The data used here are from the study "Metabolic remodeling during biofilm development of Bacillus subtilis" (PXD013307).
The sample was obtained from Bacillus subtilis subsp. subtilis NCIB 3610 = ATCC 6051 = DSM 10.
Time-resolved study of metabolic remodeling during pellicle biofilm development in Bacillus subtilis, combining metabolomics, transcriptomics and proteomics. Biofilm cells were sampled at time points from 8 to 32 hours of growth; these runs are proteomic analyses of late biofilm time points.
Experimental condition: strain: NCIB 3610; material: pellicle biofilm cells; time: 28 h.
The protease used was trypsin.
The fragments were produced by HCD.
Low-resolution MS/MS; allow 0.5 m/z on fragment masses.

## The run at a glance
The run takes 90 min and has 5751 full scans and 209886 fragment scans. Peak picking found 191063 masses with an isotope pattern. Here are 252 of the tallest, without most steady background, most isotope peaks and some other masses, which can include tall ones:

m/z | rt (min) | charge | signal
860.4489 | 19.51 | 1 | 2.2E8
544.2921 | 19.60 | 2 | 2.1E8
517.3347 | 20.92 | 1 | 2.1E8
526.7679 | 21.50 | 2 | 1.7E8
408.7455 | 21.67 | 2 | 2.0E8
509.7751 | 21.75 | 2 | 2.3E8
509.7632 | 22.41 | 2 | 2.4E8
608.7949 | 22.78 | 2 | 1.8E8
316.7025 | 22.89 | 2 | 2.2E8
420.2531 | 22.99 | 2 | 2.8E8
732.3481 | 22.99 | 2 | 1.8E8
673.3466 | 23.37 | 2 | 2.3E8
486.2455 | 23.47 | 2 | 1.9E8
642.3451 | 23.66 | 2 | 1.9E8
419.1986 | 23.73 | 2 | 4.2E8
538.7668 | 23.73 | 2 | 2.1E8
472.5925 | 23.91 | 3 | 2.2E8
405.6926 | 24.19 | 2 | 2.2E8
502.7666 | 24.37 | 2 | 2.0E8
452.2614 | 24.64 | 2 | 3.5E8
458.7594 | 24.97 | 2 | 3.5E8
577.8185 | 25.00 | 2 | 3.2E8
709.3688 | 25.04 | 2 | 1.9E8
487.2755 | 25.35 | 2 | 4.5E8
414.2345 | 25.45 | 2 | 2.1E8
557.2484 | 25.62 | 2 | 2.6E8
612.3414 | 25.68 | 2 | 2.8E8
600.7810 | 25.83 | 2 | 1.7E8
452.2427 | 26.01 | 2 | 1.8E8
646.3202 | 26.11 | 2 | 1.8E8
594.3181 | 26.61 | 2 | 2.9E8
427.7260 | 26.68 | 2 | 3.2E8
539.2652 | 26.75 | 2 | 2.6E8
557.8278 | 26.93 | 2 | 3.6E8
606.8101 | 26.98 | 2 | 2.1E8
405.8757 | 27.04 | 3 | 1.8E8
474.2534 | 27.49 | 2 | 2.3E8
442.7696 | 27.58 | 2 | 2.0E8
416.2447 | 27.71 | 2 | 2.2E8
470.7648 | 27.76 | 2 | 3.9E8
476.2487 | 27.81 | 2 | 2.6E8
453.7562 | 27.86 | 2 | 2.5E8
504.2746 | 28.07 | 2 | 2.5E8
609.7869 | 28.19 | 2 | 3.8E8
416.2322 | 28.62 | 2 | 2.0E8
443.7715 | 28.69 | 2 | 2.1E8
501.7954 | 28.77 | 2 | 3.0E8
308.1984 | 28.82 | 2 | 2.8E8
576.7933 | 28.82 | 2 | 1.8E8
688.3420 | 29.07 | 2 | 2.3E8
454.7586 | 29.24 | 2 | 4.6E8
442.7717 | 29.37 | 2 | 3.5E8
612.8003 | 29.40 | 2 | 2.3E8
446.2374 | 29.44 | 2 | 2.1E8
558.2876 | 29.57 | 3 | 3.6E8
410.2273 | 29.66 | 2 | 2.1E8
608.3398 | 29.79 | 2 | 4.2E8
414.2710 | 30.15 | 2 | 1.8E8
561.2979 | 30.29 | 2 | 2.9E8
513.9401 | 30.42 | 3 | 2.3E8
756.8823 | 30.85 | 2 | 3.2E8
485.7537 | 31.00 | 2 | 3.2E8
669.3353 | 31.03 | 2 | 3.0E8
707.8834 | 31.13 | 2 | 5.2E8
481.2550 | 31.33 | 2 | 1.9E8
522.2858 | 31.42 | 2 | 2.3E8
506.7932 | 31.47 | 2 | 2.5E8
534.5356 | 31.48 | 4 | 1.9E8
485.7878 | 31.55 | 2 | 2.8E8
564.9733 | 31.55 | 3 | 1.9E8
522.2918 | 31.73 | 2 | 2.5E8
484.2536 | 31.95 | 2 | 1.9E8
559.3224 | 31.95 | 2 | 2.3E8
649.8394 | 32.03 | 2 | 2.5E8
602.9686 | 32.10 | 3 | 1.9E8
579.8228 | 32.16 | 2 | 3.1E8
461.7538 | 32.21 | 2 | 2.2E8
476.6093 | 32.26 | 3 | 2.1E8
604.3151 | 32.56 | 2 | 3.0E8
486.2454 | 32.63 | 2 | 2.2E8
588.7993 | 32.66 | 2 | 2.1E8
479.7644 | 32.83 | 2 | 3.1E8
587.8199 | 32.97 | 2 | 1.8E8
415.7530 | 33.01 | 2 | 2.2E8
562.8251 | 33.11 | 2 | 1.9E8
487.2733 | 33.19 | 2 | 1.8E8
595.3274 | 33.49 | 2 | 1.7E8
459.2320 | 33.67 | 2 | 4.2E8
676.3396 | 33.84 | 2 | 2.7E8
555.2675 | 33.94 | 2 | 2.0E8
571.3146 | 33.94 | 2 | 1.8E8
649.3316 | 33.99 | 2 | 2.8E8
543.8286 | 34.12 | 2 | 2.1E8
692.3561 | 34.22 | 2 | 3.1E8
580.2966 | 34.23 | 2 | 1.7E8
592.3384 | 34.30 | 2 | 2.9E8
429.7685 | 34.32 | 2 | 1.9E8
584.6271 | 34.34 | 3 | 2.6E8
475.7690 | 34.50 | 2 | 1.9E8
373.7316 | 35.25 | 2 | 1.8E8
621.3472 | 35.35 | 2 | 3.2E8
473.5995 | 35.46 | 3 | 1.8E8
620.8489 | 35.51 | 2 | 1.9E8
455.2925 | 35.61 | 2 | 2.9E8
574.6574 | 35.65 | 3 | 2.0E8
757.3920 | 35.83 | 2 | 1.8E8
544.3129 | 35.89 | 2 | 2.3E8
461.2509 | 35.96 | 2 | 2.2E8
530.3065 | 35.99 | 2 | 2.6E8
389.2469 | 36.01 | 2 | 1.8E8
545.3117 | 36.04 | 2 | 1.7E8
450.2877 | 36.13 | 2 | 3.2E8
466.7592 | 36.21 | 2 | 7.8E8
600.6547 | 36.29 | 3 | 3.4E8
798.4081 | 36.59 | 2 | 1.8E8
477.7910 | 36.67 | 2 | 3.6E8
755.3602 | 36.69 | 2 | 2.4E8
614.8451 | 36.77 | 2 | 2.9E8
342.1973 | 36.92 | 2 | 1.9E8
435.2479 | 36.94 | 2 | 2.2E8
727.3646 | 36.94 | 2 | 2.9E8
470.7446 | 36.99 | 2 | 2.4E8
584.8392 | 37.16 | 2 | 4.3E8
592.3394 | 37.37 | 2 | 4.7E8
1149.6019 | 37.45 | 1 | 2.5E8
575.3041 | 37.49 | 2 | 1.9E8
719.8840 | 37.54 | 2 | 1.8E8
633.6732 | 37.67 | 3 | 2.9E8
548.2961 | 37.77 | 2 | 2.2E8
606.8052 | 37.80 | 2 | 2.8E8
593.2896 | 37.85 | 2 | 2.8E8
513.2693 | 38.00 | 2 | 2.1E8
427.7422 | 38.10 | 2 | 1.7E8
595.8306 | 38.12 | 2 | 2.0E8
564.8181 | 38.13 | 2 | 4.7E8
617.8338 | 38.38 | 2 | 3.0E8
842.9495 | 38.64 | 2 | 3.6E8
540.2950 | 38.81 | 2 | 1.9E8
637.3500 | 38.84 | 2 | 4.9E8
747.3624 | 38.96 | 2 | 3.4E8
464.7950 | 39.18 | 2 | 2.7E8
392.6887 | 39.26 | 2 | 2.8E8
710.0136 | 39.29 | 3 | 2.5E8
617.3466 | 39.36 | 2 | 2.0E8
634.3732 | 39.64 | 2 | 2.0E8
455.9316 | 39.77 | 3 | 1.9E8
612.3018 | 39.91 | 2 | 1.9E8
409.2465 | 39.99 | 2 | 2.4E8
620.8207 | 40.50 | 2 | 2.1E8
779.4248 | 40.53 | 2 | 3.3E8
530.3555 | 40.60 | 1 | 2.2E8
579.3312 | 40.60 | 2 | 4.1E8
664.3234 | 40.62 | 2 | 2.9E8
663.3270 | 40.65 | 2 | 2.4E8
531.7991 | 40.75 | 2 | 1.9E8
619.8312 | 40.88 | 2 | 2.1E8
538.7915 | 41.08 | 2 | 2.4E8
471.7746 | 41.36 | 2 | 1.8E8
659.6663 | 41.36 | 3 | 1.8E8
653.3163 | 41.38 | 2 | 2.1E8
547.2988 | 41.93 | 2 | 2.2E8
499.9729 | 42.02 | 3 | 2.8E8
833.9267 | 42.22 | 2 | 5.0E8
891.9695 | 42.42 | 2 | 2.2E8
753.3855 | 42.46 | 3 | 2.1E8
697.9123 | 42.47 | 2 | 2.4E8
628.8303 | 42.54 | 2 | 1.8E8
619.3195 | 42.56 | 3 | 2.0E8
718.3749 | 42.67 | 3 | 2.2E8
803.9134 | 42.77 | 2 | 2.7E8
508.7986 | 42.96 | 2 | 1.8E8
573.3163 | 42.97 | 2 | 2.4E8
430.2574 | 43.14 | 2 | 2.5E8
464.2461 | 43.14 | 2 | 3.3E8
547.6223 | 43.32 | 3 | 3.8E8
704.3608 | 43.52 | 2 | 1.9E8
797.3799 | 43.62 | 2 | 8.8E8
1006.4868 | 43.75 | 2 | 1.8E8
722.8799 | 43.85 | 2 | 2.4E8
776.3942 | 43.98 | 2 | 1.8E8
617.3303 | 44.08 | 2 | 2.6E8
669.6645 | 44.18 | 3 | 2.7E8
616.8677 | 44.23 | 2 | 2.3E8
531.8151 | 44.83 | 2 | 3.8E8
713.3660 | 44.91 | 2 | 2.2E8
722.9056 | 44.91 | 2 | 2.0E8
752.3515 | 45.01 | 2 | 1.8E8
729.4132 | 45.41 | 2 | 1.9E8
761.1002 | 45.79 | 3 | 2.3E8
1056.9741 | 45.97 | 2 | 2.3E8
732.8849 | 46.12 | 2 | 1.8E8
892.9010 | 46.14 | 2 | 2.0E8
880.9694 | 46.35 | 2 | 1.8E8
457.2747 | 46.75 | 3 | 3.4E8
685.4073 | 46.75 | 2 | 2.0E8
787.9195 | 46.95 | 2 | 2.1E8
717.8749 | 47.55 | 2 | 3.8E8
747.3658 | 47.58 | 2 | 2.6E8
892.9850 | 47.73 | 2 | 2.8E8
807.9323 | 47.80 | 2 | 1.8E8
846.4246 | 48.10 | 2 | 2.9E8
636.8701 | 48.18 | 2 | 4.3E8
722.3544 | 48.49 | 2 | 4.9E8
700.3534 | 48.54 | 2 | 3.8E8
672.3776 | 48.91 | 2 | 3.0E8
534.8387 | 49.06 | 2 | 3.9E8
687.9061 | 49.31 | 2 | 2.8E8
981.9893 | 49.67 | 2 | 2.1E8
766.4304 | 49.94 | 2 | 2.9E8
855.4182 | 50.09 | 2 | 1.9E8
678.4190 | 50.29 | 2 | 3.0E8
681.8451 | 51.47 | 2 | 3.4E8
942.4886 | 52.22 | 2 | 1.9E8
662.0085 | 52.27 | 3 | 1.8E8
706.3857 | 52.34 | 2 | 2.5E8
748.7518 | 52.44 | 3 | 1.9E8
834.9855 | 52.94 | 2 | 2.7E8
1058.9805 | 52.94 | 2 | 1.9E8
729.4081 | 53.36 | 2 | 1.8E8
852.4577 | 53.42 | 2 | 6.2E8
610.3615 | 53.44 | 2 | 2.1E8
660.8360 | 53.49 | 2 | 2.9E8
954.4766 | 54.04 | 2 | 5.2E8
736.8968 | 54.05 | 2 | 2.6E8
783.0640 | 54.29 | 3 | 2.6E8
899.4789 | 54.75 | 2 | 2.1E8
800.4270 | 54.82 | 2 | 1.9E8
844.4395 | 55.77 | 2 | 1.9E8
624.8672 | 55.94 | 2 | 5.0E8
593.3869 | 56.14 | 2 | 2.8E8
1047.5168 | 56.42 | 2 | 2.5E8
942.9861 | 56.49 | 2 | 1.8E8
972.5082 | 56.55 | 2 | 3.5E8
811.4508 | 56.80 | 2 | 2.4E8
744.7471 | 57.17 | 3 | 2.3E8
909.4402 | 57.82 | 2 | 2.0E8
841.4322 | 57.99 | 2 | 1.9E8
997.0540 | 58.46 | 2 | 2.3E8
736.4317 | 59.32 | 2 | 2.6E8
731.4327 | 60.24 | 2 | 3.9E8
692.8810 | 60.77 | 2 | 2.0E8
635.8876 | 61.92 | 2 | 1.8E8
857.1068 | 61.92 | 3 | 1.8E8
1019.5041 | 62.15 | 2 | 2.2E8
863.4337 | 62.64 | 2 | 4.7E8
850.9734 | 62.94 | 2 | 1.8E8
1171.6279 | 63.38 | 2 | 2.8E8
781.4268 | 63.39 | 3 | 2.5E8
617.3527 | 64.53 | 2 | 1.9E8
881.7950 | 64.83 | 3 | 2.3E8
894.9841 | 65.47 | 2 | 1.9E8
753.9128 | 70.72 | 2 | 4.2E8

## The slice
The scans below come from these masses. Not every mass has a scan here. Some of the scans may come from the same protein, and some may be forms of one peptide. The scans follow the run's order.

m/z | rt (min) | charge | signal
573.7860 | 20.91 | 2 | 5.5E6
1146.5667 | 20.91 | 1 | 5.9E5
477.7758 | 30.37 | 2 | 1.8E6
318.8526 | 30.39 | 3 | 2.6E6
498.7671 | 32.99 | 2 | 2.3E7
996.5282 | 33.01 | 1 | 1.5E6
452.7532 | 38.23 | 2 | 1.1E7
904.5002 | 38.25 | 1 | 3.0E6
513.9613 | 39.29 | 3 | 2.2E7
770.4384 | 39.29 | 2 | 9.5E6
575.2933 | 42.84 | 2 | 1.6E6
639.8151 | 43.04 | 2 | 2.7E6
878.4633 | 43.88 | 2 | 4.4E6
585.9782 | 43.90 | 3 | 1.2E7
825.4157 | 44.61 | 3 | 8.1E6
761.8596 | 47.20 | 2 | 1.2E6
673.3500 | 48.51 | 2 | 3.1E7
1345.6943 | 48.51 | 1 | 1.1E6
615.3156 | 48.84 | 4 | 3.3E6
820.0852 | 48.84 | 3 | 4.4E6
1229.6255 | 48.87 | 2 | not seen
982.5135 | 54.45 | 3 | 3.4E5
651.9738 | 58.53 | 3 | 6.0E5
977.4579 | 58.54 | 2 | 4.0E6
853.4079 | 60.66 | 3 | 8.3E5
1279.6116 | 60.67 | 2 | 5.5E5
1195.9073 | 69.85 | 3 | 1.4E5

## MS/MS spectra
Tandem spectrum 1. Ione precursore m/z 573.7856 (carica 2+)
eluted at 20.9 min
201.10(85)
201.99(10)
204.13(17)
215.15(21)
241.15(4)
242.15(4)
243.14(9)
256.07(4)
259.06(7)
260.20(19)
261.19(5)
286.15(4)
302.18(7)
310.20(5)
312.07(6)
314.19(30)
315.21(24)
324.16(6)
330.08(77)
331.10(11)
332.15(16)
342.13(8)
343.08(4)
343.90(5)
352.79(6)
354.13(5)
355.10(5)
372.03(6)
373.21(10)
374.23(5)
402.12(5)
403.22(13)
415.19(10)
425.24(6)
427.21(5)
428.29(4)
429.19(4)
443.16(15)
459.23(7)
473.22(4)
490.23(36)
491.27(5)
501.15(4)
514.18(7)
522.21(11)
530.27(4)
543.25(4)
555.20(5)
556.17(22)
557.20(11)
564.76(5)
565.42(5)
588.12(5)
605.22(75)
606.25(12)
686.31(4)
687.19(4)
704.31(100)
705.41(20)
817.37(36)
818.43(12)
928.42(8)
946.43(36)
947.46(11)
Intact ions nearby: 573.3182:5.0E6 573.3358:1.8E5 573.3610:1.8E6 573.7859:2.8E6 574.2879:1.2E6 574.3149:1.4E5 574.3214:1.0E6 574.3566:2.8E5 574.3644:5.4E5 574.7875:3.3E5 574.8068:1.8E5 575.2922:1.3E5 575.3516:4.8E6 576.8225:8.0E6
Fragment ions:
- 204.13: y2
- 332.15: y3
- 403.22: y4
- 490.23: y5
- 605.22: y6
- 704.31: y7
- 817.37: y8
- 946.43: y9
- 201.10: b2
- 330.08: b3
- 443.16: b4
- 314.19: y3-H2O
- 473.22: y5-NH3
- 588.12: y6-NH3
- 686.31: y7-H2O
- 928.42: y9-H2O
- 312.07: b3-H2O
- 425.24: b4-H2O
- 302.18: a3
- 415.19: a4
- 564.76: parent-H2O^2
- 491.27: y5 13C
- 606.25: y6 13C
- 705.41: y7 13C
- 818.43: y8 13C
- 947.46: y9 13C
Peptide: AEEIVDSAQGK
Estimated probability: 99%
Source protein: ATP phosphoribosyltransferase regulatory subunit (hisZ, O34459)

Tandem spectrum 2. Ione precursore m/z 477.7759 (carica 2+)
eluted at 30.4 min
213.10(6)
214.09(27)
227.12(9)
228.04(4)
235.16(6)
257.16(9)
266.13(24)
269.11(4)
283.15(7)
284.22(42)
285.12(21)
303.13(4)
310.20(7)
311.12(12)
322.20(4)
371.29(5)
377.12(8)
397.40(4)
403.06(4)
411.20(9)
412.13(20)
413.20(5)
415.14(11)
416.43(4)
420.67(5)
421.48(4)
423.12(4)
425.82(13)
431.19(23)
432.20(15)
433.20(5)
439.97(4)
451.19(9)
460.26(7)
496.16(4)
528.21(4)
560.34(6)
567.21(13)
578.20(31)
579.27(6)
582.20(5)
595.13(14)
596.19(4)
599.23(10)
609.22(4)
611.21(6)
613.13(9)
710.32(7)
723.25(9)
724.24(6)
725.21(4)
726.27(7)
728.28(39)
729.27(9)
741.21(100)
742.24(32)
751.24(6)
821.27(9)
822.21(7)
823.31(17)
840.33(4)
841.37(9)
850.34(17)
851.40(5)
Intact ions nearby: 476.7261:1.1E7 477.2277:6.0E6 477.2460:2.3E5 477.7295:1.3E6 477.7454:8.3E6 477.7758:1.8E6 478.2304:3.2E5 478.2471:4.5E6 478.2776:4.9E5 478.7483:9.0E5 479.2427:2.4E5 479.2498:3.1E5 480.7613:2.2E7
Fragment ions:
- 415.14: y3
- 528.21: y4
- 599.23: y5
- 728.28: y6
- 841.37: y7
- 227.12: b2
- 582.20: y5-NH3
- 710.32: y6-H2O
- 729.27: y6 13C
Peptide: LIEALHMK
Estimated probability: 85%
Not ruled out: none of these, probability 15%
Source protein: ATP phosphoribosyltransferase regulatory subunit (hisZ, O34459)

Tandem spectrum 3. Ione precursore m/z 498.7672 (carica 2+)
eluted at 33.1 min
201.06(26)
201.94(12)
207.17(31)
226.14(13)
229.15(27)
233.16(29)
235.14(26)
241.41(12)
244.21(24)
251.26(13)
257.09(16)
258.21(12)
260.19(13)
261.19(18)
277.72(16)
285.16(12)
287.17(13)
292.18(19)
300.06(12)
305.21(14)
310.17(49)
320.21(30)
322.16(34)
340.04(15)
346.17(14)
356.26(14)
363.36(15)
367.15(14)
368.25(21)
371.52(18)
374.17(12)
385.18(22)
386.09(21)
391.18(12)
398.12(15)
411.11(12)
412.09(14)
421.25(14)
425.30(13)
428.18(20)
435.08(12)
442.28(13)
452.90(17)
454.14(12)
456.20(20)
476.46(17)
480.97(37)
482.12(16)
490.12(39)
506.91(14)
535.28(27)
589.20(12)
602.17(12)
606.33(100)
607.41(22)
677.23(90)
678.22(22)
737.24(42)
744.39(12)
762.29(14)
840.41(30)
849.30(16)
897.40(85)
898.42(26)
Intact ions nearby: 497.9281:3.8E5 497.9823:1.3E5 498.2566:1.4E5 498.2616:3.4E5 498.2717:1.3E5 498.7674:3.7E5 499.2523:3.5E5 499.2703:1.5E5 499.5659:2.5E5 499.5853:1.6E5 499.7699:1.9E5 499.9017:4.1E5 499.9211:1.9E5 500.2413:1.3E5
Fragment ions:
- 322.16: y2
- 421.25: y3
- 535.28: y4
- 606.33: y5
- 677.23: y6
- 840.41: y7
- 897.40: y8
- 320.21: b3
- 391.18: b4
- 292.18: a3
- 490.12: parent-H2O^2
- 607.41: y5 13C
- 678.22: y6 13C
- 898.42: y8 13C
Peptide: VGYAANVFR
Estimated probability: 99%
Source protein: ATP phosphoribosyltransferase regulatory subunit (hisZ, O34459)

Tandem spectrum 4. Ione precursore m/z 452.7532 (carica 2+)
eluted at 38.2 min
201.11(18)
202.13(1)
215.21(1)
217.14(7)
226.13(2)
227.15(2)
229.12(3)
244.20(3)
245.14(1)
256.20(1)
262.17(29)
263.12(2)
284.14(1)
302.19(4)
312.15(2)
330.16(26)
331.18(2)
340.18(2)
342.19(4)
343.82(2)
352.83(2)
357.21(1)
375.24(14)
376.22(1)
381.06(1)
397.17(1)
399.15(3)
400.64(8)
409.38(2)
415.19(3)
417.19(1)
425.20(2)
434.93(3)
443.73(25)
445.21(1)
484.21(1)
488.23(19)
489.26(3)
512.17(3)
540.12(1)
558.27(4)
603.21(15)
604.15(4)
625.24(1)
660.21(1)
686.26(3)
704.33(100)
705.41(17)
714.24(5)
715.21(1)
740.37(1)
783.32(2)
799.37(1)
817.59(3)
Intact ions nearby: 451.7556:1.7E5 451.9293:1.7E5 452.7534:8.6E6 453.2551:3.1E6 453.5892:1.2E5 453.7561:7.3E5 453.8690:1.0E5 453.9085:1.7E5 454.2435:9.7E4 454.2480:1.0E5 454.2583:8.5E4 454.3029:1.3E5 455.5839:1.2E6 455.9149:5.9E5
Fragment ions:
- 262.17: y2
- 375.24: y3
- 488.23: y4
- 603.21: y5
- 704.33: y6
- 817.59: y7
- 409.38: y7^2
- 201.11: b2
- 302.19: b3
- 244.20: y2-H2O
- 399.15: b4-H2O
- 443.73: parent-H2O^2
- 376.22: y3 13C
- 489.26: y4 13C
- 604.15: y5 13C
- 705.41: y6 13C
Peptide: SLTDLIDK
Estimated probability: 99%
Source protein: ATP phosphoribosyltransferase regulatory subunit (hisZ, O34459)

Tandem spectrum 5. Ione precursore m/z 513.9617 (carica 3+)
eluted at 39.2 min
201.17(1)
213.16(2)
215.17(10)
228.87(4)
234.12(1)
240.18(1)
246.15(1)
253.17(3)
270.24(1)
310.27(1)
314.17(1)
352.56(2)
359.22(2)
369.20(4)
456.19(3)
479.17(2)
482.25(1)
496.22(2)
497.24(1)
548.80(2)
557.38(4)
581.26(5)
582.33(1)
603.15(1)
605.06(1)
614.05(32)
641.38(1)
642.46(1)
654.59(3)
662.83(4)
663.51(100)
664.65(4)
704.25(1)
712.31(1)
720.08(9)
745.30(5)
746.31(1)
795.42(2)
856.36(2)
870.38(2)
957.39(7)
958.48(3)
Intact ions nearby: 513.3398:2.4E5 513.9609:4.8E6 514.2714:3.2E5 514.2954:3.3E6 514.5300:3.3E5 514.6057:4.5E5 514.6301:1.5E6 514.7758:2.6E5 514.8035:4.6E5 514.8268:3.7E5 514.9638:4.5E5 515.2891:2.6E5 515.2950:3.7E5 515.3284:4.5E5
Fragment ions:
- 456.19: y4
- 745.30: y7
- 957.39: y9
- 557.38: y10^2
- 614.05: y11^2
- 663.51: y12^2
- 720.08: y13^2
- 215.17: b2
- 795.42: b7
- 746.31: y7 13C
- 958.48: y9 13C
Peptide: TLVLRPDMTGPIAR
Estimated probability: 99%
Source protein: ATP phosphoribosyltransferase regulatory subunit (hisZ, O34459)

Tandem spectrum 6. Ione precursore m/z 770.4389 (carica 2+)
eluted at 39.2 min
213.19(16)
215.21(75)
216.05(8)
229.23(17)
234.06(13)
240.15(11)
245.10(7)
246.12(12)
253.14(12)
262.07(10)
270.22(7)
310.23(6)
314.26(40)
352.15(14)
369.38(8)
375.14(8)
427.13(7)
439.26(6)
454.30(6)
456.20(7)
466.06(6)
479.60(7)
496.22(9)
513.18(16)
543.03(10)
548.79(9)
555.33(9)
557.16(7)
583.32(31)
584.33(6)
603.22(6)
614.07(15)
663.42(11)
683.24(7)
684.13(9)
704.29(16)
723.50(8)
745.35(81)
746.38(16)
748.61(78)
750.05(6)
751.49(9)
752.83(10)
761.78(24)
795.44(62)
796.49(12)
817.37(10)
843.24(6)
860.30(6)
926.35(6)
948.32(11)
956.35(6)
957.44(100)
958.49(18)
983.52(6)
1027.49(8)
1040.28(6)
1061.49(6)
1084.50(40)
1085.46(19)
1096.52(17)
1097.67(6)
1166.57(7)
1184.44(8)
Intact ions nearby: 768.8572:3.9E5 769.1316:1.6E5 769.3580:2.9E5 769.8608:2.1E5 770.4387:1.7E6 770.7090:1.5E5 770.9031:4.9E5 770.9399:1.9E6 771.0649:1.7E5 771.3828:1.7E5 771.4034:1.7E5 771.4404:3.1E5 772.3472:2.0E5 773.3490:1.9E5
Same neutral mass as scan 5, in a different charge state and at about the same time. Shared peaks include that scan's b2, b7, y4, y7, y9, y10^2 and y11^2.
Fragment ions:
- 246.12: y2
- 456.20: y4
- 513.18: y5
- 745.35: y7
- 860.30: y8
- 957.44: y9
- 557.16: y10^2
- 614.07: y11^2
- 215.21: b2
- 314.26: b3
- 427.13: b4
- 583.32: b5
- 795.44: b7
- 926.35: b8
- 1027.49: b9
- 1084.50: b10
- 439.26: y4-NH3
- 496.22: y5-NH3
- 1096.52: y10-NH3
- 663.42: b6-NH3
- 555.33: a5
- 584.33: b5 13C
- 746.38: y7 13C
- 796.49: b7 13C
- 958.49: y9 13C
- 1085.46: b10 13C
- 1097.67: y10-NH3 13C
Peptide: TLVLRPDMTGPIAR
Estimated probability: 99%
Source protein: ATP phosphoribosyltransferase regulatory subunit (hisZ, O34459)

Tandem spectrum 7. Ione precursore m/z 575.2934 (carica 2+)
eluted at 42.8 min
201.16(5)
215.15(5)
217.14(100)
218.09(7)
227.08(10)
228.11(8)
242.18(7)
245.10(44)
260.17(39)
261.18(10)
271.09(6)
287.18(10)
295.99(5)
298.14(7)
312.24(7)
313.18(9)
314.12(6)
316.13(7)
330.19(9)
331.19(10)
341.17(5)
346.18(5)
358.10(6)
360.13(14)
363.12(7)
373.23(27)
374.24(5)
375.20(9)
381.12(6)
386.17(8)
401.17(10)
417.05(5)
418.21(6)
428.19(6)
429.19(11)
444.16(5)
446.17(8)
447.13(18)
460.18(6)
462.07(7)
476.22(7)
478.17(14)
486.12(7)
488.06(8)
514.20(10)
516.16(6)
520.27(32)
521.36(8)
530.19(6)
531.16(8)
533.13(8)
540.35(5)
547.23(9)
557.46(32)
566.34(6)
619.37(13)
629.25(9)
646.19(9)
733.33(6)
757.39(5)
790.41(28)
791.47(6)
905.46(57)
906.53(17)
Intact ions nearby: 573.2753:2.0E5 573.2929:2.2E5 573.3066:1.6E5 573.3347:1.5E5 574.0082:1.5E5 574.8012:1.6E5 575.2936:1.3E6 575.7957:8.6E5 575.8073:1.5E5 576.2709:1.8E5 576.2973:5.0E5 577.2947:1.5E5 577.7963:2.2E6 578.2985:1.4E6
Fragment ions:
- 260.17: y2
- 373.23: y3
- 520.27: y4
- 619.37: y5
- 733.33: y6
- 790.41: y7
- 905.46: y8
- 245.10: b2
- 360.13: b3
- 417.05: b4
- 531.16: b5
- 242.18: y2-H2O
- 227.08: b2-H2O
- 514.20: b5-NH3
- 217.14: a2
- 566.34: parent-H2O^2
- 374.24: y3 13C
- 521.36: y4 13C
- 791.47: y7 13C
- 906.53: y8 13C
Peptide: DEDGNVFLLK
Estimated probability: 99%
Source protein: Uncharacterized protein YetH (yetH, O31535)

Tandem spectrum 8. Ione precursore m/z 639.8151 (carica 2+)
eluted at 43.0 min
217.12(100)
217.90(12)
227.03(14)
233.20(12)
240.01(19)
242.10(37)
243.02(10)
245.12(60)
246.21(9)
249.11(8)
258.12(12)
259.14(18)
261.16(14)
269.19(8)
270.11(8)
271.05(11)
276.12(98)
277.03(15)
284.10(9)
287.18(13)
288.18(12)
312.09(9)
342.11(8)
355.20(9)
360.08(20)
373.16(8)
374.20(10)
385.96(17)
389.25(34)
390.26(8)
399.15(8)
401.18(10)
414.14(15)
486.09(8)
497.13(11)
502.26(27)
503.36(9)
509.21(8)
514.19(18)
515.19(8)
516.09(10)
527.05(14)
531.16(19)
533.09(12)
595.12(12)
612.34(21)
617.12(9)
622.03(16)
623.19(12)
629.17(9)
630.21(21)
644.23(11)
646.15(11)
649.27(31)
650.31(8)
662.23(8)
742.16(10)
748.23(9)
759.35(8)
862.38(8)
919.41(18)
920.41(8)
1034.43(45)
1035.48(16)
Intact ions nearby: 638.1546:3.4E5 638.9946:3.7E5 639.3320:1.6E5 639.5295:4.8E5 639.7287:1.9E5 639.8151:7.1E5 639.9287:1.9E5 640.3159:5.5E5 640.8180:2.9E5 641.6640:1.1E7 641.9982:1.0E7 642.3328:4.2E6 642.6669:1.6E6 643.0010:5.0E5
Compared with scan 7, the neutral mass is about 129.04 Da heavier. Recurring here: that scan's b2, b3 and b5. Shifted by that mass: that scan's y2 to 389.25 (y3 here), y3 to 502.26 (y4 here), y4 to 649.27 (y5 here), y7 to 919.41 (y8 here), y8 to 1034.43 (y9 here).
Fragment ions:
- 276.12: y2
- 389.25: y3
- 502.26: y4
- 649.27: y5
- 919.41: y8
- 1034.43: y9
- 245.12: b2
- 360.08: b3
- 531.16: b5
- 630.21: b6
- 258.12: y2-H2O
- 259.14: y2-NH3
- 227.03: b2-H2O
- 342.11: b3-H2O
- 399.15: b4-H2O
- 759.35: b7-H2O
- 217.12: a2
- 862.38: y7 or a8
- 390.26: y3 13C
- 503.36: y4 13C
- 650.31: y5 13C
- 920.41: y8 13C
- 1035.48: y9 13C
Peptide: DEDGNVFLLKE
Estimated probability: 99%
Source protein: Uncharacterized protein YetH (yetH, O31535)

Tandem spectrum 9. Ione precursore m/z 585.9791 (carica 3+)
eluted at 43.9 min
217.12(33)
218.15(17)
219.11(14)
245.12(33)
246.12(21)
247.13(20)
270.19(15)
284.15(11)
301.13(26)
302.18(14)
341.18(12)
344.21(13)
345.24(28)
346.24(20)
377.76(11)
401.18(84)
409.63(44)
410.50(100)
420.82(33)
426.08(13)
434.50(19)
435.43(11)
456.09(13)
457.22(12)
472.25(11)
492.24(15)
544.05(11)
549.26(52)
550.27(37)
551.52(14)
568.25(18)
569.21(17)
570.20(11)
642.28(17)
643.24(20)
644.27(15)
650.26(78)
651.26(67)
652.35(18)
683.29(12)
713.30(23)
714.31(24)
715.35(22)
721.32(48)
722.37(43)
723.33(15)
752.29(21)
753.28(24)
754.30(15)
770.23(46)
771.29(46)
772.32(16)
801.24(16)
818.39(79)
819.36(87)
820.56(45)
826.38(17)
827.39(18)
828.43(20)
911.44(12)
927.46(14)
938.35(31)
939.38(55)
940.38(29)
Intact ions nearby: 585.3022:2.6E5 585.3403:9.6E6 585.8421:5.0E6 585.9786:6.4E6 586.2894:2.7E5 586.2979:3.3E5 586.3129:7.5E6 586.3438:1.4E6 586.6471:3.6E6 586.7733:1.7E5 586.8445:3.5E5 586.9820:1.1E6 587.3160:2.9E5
Fragment ions:
- 345.24: y3
- 492.24: y4
- 549.26: y5
- 650.26: y6
- 721.32: y7
- 818.39: y8
- 409.63: y8^2
- 284.15: b3
- 568.25: b5
- 683.29: b6
- 770.23: b7
- 938.35: b9
- 752.29: b7-H2O
Peptide: LLGHFDSPAPATGFGLR
Estimated probability: 99%
Source protein: ATP phosphoribosyltransferase regulatory subunit (hisZ, O34459)

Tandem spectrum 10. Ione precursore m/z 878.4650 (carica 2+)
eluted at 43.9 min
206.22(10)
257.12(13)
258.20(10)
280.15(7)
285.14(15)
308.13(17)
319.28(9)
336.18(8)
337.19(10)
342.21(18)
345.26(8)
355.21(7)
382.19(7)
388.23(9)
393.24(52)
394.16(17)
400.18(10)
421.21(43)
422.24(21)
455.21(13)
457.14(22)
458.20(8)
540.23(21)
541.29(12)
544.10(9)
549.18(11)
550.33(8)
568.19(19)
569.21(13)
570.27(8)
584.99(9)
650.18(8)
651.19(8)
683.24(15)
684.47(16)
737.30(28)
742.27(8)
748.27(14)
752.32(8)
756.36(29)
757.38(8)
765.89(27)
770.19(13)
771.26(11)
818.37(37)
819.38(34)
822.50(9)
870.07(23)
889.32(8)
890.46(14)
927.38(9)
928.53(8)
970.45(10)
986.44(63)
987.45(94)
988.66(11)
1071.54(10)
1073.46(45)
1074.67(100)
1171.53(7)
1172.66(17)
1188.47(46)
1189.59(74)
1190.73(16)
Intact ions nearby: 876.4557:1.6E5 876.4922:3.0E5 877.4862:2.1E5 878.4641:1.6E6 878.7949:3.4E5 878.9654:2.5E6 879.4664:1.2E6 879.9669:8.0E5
Same neutral mass as scan 9, at another charge and at about the same time. Recurring here: that scan's b5, b6, b7, y3, y5, y6 and y8.
Fragment ions:
- 345.26: y3
- 549.18: y5
- 650.18: y6
- 818.37: y8
- 889.32: y9
- 986.44: y10
- 1073.46: y11
- 1188.47: y12
- 421.21: b4
- 568.19: b5
- 683.24: b6
- 770.19: b7
- 1171.53: y12-NH3
- 752.32: b7-H2O
- 1189.59: b12-H2O
- 393.24: a4
- 540.23: a5
- 742.27: a7
- 1190.73: b12-H2O 13C
Peptide: LLGHFDSPAPATGFGLR
Estimated probability: 99%
Source protein: ATP phosphoribosyltransferase regulatory subunit (hisZ, O34459)

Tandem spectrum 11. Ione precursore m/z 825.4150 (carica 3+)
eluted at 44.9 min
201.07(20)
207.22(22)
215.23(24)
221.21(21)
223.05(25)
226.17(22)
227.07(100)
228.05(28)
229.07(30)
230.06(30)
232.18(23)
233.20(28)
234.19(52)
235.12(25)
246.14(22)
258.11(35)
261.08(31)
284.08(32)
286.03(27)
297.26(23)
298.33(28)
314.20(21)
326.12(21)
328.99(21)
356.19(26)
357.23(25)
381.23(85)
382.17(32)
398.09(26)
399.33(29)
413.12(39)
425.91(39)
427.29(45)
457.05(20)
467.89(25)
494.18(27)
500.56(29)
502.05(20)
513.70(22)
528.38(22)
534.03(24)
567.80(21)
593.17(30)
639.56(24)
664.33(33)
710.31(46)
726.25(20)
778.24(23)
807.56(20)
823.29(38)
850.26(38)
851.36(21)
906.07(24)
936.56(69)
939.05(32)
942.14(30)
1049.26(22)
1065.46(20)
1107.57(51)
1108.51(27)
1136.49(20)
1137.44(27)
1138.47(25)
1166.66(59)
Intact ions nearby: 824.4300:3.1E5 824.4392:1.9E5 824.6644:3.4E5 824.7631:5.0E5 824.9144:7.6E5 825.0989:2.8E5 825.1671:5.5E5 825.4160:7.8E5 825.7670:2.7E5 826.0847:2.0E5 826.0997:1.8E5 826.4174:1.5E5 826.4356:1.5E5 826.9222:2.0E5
Fragment ions:
- 234.19: y2
- 381.23: y3
- 494.18: y4
- 593.17: y5
- 297.26: y5^2
- 664.33: y6
- 227.07: b2
- 356.19: b3
- 427.29: b4
- 413.12: b7^2
- 528.38: b13^3
- 906.07: b15^2
- 382.17: y3 13C
Peptide: LIEALHM(ox)KDEPC(cam)EIDAVIFSK
Estimated probability: 85%
Not ruled out: LIEALHM(ox)KEEPC(cam)DIDAVIFSK, probability 15%
More than one sequence is compatible with the scan.
Source protein: ATP phosphoribosyltransferase regulatory subunit (hisZ, O34459)

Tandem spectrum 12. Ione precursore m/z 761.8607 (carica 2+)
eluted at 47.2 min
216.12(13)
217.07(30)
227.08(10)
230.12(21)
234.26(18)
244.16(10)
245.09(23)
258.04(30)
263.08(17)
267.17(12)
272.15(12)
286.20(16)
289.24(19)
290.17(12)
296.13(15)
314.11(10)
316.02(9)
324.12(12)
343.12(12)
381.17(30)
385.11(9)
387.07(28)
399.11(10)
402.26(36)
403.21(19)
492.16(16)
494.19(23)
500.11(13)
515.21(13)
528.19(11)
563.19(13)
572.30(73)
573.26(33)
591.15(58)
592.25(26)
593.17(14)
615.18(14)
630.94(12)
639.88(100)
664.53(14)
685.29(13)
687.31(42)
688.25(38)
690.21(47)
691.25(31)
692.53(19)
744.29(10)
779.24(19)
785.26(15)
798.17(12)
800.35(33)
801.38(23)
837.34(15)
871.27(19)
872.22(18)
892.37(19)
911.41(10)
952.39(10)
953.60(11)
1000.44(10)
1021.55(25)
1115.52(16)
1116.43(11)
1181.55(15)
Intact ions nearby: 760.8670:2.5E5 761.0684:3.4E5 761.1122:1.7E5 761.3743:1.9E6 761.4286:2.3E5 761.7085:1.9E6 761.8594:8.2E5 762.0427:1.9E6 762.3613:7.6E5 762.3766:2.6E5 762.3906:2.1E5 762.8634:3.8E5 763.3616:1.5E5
Against scan 11, this peptide measures about 951.52 Da lighter. Recurring here: scan 11's y2, y3 and y4.
Fragment ions:
- 234.26: y2
- 381.17: y3
- 494.19: y4
- 892.37: y8
- 1021.55: y9
- 1181.55: y10
- 591.15: y10^2
- 639.88: y11^2
- 245.09: b2
- 744.29: b6
- 216.12: y2-H2O
- 227.08: b2-H2O
- 324.12: b3-H2O
- 217.07: a2
- 314.11: a3
Peptide: DEPC(cam)EIDAVIFSK
Estimated probability: 99%
Source protein: ATP phosphoribosyltransferase regulatory subunit (hisZ, O34459)

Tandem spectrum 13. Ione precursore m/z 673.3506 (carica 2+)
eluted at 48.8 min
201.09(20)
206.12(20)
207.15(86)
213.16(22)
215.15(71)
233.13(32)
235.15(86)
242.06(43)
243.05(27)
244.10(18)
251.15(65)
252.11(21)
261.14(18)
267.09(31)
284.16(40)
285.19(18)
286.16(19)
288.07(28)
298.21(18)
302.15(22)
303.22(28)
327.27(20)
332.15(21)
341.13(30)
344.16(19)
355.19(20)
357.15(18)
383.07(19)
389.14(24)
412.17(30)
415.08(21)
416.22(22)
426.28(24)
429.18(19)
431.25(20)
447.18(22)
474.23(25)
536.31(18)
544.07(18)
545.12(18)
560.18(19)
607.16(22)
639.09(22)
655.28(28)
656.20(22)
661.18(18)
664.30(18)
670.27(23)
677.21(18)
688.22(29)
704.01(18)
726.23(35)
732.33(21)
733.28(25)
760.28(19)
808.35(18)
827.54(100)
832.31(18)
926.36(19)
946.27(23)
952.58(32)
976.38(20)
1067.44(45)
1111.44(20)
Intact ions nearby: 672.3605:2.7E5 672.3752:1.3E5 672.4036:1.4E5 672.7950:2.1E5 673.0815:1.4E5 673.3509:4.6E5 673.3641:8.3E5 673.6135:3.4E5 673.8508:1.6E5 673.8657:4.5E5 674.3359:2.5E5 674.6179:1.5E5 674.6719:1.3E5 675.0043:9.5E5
Fragment ions:
- 303.22: y3
- 416.22: y4
- 726.23: y6
- 827.54: y7
- 926.36: y8
- 1111.44: y10
- 235.15: b2
- 286.16: y3-NH3
- 288.07: b3-H2O
- 207.15: a2
- 664.30: parent-H2O^2
Peptide: SFANVTYFIGAR
Estimated probability: 99%
Source protein: ATP phosphoribosyltransferase regulatory subunit (hisZ, O34459)

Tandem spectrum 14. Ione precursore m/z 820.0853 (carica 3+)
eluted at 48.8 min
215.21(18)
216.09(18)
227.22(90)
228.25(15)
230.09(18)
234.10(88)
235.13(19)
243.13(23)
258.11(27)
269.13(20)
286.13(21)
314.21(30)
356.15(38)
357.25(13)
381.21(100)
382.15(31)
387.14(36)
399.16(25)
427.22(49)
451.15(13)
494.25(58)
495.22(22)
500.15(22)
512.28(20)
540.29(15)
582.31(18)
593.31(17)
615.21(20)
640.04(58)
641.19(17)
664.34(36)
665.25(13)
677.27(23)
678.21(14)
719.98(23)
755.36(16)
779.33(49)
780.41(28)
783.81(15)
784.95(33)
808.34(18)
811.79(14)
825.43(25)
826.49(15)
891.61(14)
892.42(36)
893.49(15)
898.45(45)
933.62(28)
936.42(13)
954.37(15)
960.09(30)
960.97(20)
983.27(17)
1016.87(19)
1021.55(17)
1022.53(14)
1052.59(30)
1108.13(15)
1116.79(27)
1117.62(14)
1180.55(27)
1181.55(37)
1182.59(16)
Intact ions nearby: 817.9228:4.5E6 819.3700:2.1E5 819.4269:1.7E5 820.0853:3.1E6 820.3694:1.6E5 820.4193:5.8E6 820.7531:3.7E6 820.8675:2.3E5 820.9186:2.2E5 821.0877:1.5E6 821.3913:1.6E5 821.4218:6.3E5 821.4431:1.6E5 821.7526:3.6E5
Against scan 11, this peptide measures about 15.99 Da lighter. Recurring here: scan 11's b2, b3, b4, y2, y3, y4, y5 and y6.
Fragment ions:
- 234.10: y2
- 381.21: y3
- 494.25: y4
- 593.31: y5
- 664.34: y6
- 779.33: y7
- 892.42: y8
- 1021.55: y9
- 1181.55: y10
- 640.04: y11^2
- 891.61: y15^2
- 960.09: y16^2
- 1116.79: y19^2
- 227.22: b2
- 356.15: b3
- 427.22: b4
- 540.29: b5
- 677.27: b6
- 808.34: b7
- 936.42: b8
- 1180.55: b10
- 783.81: b13^2
- 933.62: b16^2
- 983.27: b17^2
- 512.28: a5
- 357.25: b3 13C
- 382.15: y3 13C
- 495.22: y4 13C
- 665.25: y6 13C
- 893.49: y8 13C
- 1182.59: y10 13C
Peptide: LIEALHMKDEPC(cam)EIDAVIFSK
Estimated probability: 99%
Source protein: ATP phosphoribosyltransferase regulatory subunit (hisZ, O34459)

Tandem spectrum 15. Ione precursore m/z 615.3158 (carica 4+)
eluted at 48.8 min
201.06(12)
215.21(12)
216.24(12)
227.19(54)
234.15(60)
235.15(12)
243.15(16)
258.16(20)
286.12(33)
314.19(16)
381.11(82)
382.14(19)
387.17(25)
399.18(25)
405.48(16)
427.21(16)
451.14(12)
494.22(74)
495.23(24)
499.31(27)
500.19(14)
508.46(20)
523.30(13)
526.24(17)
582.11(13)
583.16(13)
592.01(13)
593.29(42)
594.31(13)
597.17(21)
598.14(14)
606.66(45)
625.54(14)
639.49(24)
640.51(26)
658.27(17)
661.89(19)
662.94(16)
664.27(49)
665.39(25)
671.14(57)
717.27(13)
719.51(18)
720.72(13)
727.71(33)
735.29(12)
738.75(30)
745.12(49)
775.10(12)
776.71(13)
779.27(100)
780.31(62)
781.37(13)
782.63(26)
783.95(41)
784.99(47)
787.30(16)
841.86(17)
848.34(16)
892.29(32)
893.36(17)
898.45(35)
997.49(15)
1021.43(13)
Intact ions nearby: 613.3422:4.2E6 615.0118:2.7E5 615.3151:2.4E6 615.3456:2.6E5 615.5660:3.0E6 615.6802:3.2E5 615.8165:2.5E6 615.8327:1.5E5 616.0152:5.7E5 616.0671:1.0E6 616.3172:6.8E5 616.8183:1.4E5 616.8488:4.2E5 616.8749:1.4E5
Same neutral mass as scan 14, in a different charge state and at about the same time. Recurring here: scan 14's y2, y3, y4, y5, y6, y7, y8 and y9.
Fragment ions:
- 234.15: y2
- 381.11: y3
- 494.22: y4
- 593.29: y5
- 664.27: y6
- 779.27: y7
- 892.29: y8
- 1021.43: y9
- 782.63: y20^3
- 227.19: b2
- 427.21: b4
- 526.24: b9^2
- 639.49: b11^2
- 719.51: b12^2
- 783.95: b13^2
- 382.14: y3 13C
- 495.23: y4 13C
- 594.31: y5 13C
- 665.39: y6 13C
- 780.31: y7 13C
- 893.36: y8 13C
Peptide: LIEALHMKDEPC(cam)EIDAVIFSK
Estimated probability: 90%
Not ruled out: LIEALHMKEEPC(cam)DIDAVIFSK, probability 10%
More than one sequence is compatible with the scan.
Source protein: ATP phosphoribosyltransferase regulatory subunit (hisZ, O34459)

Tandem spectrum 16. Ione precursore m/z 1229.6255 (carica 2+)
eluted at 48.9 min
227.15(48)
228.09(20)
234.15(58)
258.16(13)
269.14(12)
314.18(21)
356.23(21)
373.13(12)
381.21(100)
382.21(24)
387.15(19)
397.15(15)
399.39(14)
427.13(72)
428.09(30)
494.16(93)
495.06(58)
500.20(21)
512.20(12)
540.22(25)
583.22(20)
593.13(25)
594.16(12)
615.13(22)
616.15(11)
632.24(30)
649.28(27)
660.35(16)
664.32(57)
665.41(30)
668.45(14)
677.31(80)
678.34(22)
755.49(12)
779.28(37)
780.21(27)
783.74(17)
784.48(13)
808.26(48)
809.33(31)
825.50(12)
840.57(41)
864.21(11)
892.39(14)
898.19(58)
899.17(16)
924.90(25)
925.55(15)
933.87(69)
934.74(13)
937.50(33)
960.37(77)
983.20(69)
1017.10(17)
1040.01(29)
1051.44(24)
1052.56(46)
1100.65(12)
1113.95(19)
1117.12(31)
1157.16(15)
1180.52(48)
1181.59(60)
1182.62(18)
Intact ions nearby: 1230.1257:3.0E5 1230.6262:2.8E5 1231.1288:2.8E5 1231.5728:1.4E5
Same neutral mass as scan 15, at another charge and at about the same time. Recurring here: that scan's b4, y2, y3, y4, y5, y6, y7 and y8.
Fragment ions:
- 234.15: y2
- 381.21: y3
- 494.16: y4
- 593.13: y5
- 664.32: y6
- 779.28: y7
- 892.39: y8
- 1181.59: y10
- 960.37: y16^2
- 227.15: b2
- 356.23: b3
- 427.13: b4
- 540.22: b5
- 677.31: b6
- 808.26: b7
- 1051.44: b9
- 1180.52: b10
- 840.57: b14^2
- 983.20: b17^2
- 512.20: a5
- 649.28: a6
- 382.21: y3 13C
- 594.16: y5 13C
- 665.41: y6 13C
- 678.34: b6 13C
- 809.33: b7 13C
- 1182.62: y10 13C
Peptide: LIEALHMKDEPC(cam)EIDAVIFSK
Estimated probability: 99%
Source protein: ATP phosphoribosyltransferase regulatory subunit (hisZ, O34459)

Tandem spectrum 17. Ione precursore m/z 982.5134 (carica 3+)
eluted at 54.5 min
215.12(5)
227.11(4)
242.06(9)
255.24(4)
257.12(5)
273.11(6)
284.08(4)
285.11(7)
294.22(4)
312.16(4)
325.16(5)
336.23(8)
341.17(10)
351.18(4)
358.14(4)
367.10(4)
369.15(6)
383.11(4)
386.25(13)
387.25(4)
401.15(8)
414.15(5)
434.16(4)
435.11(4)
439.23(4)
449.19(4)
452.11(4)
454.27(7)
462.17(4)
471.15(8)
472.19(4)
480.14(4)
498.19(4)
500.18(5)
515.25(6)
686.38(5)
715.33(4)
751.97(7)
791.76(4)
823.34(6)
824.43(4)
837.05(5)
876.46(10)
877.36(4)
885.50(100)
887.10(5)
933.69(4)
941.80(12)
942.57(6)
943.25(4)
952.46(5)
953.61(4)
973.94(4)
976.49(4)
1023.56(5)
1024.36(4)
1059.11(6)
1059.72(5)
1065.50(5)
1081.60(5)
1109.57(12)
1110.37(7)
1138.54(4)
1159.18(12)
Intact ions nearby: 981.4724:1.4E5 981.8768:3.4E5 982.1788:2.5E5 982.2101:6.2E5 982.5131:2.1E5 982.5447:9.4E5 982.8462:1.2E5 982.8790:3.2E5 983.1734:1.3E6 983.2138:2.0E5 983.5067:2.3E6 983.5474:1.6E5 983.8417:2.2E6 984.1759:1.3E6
Fragment ions: none made
Peptide: unassigned

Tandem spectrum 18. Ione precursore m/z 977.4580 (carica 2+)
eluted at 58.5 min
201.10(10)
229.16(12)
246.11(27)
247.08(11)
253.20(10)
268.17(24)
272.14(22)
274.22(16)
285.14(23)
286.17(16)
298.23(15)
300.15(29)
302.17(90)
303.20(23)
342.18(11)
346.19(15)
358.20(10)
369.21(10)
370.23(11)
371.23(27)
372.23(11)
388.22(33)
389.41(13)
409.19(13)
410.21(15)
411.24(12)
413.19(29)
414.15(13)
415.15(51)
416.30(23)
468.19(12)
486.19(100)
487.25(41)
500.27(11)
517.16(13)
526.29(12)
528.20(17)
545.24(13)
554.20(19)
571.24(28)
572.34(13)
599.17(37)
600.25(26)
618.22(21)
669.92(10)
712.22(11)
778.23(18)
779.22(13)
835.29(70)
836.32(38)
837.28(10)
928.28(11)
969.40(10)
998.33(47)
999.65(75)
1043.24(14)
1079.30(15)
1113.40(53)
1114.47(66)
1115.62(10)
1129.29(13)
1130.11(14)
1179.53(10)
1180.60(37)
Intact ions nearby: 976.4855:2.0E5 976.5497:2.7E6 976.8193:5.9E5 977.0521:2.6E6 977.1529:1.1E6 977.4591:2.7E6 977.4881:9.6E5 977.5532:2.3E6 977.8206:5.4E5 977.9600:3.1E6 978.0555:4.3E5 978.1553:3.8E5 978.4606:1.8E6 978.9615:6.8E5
Fragment ions:
- 274.22: y2
- 388.22: y3
- 517.16: y4
- 618.22: y5
- 778.23: y6
- 835.29: y7
- 998.33: y8
- 1113.40: y9
- 371.23: b3
- 486.19: b4
- 599.17: b5
- 712.22: b6
- 370.23: y3-H2O
- 468.19: b4-H2O
- 571.24: a5
- 487.25: b4 13C
- 836.32: y7 13C
Peptide: ALWDILEDYGC(cam)TENVR
Estimated probability: 99%
Source protein: ATP phosphoribosyltransferase regulatory subunit (hisZ, O34459)

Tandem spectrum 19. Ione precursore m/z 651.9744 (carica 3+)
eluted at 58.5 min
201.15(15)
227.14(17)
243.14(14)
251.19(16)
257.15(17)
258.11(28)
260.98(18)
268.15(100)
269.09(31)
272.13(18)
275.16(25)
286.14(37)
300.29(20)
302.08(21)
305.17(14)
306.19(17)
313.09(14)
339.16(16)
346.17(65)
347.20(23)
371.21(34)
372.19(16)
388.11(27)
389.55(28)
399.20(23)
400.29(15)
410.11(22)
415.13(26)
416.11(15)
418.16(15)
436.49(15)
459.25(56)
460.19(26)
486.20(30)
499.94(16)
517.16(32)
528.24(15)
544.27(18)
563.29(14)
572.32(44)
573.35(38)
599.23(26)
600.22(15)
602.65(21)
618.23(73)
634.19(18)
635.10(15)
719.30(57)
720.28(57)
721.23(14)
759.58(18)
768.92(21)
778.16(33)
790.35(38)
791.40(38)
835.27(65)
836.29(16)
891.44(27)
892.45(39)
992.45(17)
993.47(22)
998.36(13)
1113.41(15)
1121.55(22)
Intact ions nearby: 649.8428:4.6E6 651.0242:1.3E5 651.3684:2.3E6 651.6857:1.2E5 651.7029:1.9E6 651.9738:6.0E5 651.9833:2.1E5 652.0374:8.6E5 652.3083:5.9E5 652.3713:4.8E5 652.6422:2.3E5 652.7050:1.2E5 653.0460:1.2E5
The same neutral mass as scan 18, at another charge and at about the same time. Shared peaks include that scan's b5, y3, y4, y5, y6, y7, y8 and y9.
Fragment ions:
- 388.11: y3
- 517.16: y4
- 618.23: y5
- 778.16: y6
- 389.55: y6^2
- 835.27: y7
- 418.16: y7^2
- 998.36: y8
- 499.94: y8^2
- 1113.41: y9
- 371.21: b3
- 486.20: b4
- 599.23: b5
- 719.30: b12^2
- 836.29: y7 13C
Peptide: ALWDILEDYGC(cam)TENVR
Estimated probability: 99%
Source protein: ATP phosphoribosyltransferase regulatory subunit (hisZ, O34459)

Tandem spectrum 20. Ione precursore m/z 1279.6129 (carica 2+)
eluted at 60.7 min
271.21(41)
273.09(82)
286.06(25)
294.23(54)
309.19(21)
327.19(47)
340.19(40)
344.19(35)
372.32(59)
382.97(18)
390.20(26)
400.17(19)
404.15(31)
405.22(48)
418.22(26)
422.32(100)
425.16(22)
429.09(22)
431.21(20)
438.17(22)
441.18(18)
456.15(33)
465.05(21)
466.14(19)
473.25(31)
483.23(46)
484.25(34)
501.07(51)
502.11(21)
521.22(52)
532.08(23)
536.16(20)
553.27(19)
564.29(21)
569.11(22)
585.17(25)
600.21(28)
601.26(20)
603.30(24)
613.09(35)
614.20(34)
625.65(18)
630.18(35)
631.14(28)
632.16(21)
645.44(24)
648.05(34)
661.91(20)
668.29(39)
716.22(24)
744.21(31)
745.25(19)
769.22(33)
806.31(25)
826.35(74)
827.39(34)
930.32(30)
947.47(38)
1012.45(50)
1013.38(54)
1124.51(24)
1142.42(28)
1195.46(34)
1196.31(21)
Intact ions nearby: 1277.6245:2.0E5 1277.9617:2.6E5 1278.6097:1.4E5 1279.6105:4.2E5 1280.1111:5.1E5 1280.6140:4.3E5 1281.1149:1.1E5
Fragment ions:
- 294.23: y2
- 422.32: y3
- 521.22: y4
- 668.29: y5
- 769.22: y6
- 826.35: y7
- 1012.45: y8
- 806.31: y13^2
- 273.09: b3
- 372.32: b4
- 501.07: b5
- 648.05: b6
- 947.47: b9
- 404.15: y3-H2O
- 1124.51: y9-NH3
- 483.23: b5-H2O
- 630.18: b6-H2O
- 744.21: b7-NH3
- 930.32: b9-NH3
- 502.11: b5 13C
- 745.25: b7-NH3 13C
- 827.39: y7 13C
Peptide: TNGVEFLGEPNQMEWGTFVQFK
Estimated probability: 99%
Source protein: Uncharacterized protein YetH (yetH, O31535)

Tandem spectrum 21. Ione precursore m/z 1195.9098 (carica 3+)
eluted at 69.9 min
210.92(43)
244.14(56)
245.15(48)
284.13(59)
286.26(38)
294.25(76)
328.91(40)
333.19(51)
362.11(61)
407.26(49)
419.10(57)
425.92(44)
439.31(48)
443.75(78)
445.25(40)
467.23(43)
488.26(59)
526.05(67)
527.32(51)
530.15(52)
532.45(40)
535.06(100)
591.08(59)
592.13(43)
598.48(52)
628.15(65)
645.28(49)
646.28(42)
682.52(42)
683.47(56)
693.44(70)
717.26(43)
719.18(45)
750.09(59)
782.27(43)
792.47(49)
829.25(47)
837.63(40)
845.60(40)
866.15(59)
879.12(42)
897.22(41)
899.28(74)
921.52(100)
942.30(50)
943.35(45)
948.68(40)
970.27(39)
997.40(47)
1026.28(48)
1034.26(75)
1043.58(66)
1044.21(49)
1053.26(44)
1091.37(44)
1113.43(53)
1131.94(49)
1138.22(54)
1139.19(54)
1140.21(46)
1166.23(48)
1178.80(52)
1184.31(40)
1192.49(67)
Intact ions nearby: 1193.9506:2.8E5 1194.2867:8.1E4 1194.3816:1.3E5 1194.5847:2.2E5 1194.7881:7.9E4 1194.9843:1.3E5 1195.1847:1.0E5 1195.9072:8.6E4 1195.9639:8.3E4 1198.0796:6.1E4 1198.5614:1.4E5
Fragment ions:
- 294.25: y2
- 407.26: y3
- 792.47: y6
- 921.52: y7
- 1192.49: y10
- 244.14: b2
- 942.30: b7
- 535.06: b4 or y4
Peptide: WGYQFMETPTLEFYDTVGVQSAIEEQQLFK as its M+1 isotope
Estimated probability: 90%
Source protein: ATP phosphoribosyltransferase regulatory subunit (hisZ, O34459)

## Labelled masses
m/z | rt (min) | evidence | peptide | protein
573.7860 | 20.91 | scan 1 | AEEIVDSAQGK | hisZ
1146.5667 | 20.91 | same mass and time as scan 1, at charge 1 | AEEIVDSAQGK | hisZ
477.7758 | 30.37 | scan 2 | LIEALHMK | hisZ
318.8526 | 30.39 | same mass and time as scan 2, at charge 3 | LIEALHMK | hisZ
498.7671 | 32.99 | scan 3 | VGYAANVFR | hisZ
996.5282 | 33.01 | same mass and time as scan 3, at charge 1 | VGYAANVFR | hisZ
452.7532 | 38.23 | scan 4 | SLTDLIDK | hisZ
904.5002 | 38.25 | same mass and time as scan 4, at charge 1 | SLTDLIDK | hisZ
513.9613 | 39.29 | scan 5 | TLVLRPDMTGPIAR | hisZ
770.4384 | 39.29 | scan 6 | TLVLRPDMTGPIAR | hisZ
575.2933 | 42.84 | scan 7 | DEDGNVFLLK | yetH
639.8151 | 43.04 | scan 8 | DEDGNVFLLKE | yetH
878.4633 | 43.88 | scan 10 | LLGHFDSPAPATGFGLR | hisZ
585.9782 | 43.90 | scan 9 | LLGHFDSPAPATGFGLR | hisZ
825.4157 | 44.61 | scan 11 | LIEALHM(ox)KDEPC(cam)EIDAVIFSK | hisZ
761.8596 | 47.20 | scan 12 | DEPC(cam)EIDAVIFSK | hisZ
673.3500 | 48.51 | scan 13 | SFANVTYFIGAR | hisZ
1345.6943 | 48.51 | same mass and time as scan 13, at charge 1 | SFANVTYFIGAR | hisZ
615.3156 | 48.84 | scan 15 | LIEALHMKDEPC(cam)EIDAVIFSK | hisZ
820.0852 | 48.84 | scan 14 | LIEALHMKDEPC(cam)EIDAVIFSK | hisZ
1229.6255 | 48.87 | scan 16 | LIEALHMKDEPC(cam)EIDAVIFSK | hisZ
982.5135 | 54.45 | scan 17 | unassigned | -
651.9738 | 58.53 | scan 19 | ALWDILEDYGC(cam)TENVR | hisZ
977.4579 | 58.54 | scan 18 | ALWDILEDYGC(cam)TENVR | hisZ
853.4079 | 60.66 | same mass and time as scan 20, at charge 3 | TNGVEFLGEPNQMEWGTFVQFK | yetH
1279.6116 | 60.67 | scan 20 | TNGVEFLGEPNQMEWGTFVQFK | yetH
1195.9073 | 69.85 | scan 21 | WGYQFMETPTLEFYDTVGVQSAIEEQQLFK as its M+1 isotope | hisZ

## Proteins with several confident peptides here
- Scans 1, 2, 3, 4, 5, 6, 9, 10, 11, 12, 13, 14, 15, 16, 18, 19 and 21: 11 peptides of ATP phosphoribosyltransferase regulatory subunit (hisZ, O34459). These scans cover residues 27-64, 72-85, 100-108, 227-237, 245-260, 297-313, 317-337 and 374-385 of its 391 residues.
- Scans 7, 8 and 20: 3 peptides of Uncharacterized protein YetH (yetH, O31535). These scans cover residues 88-120 of its 120 residues.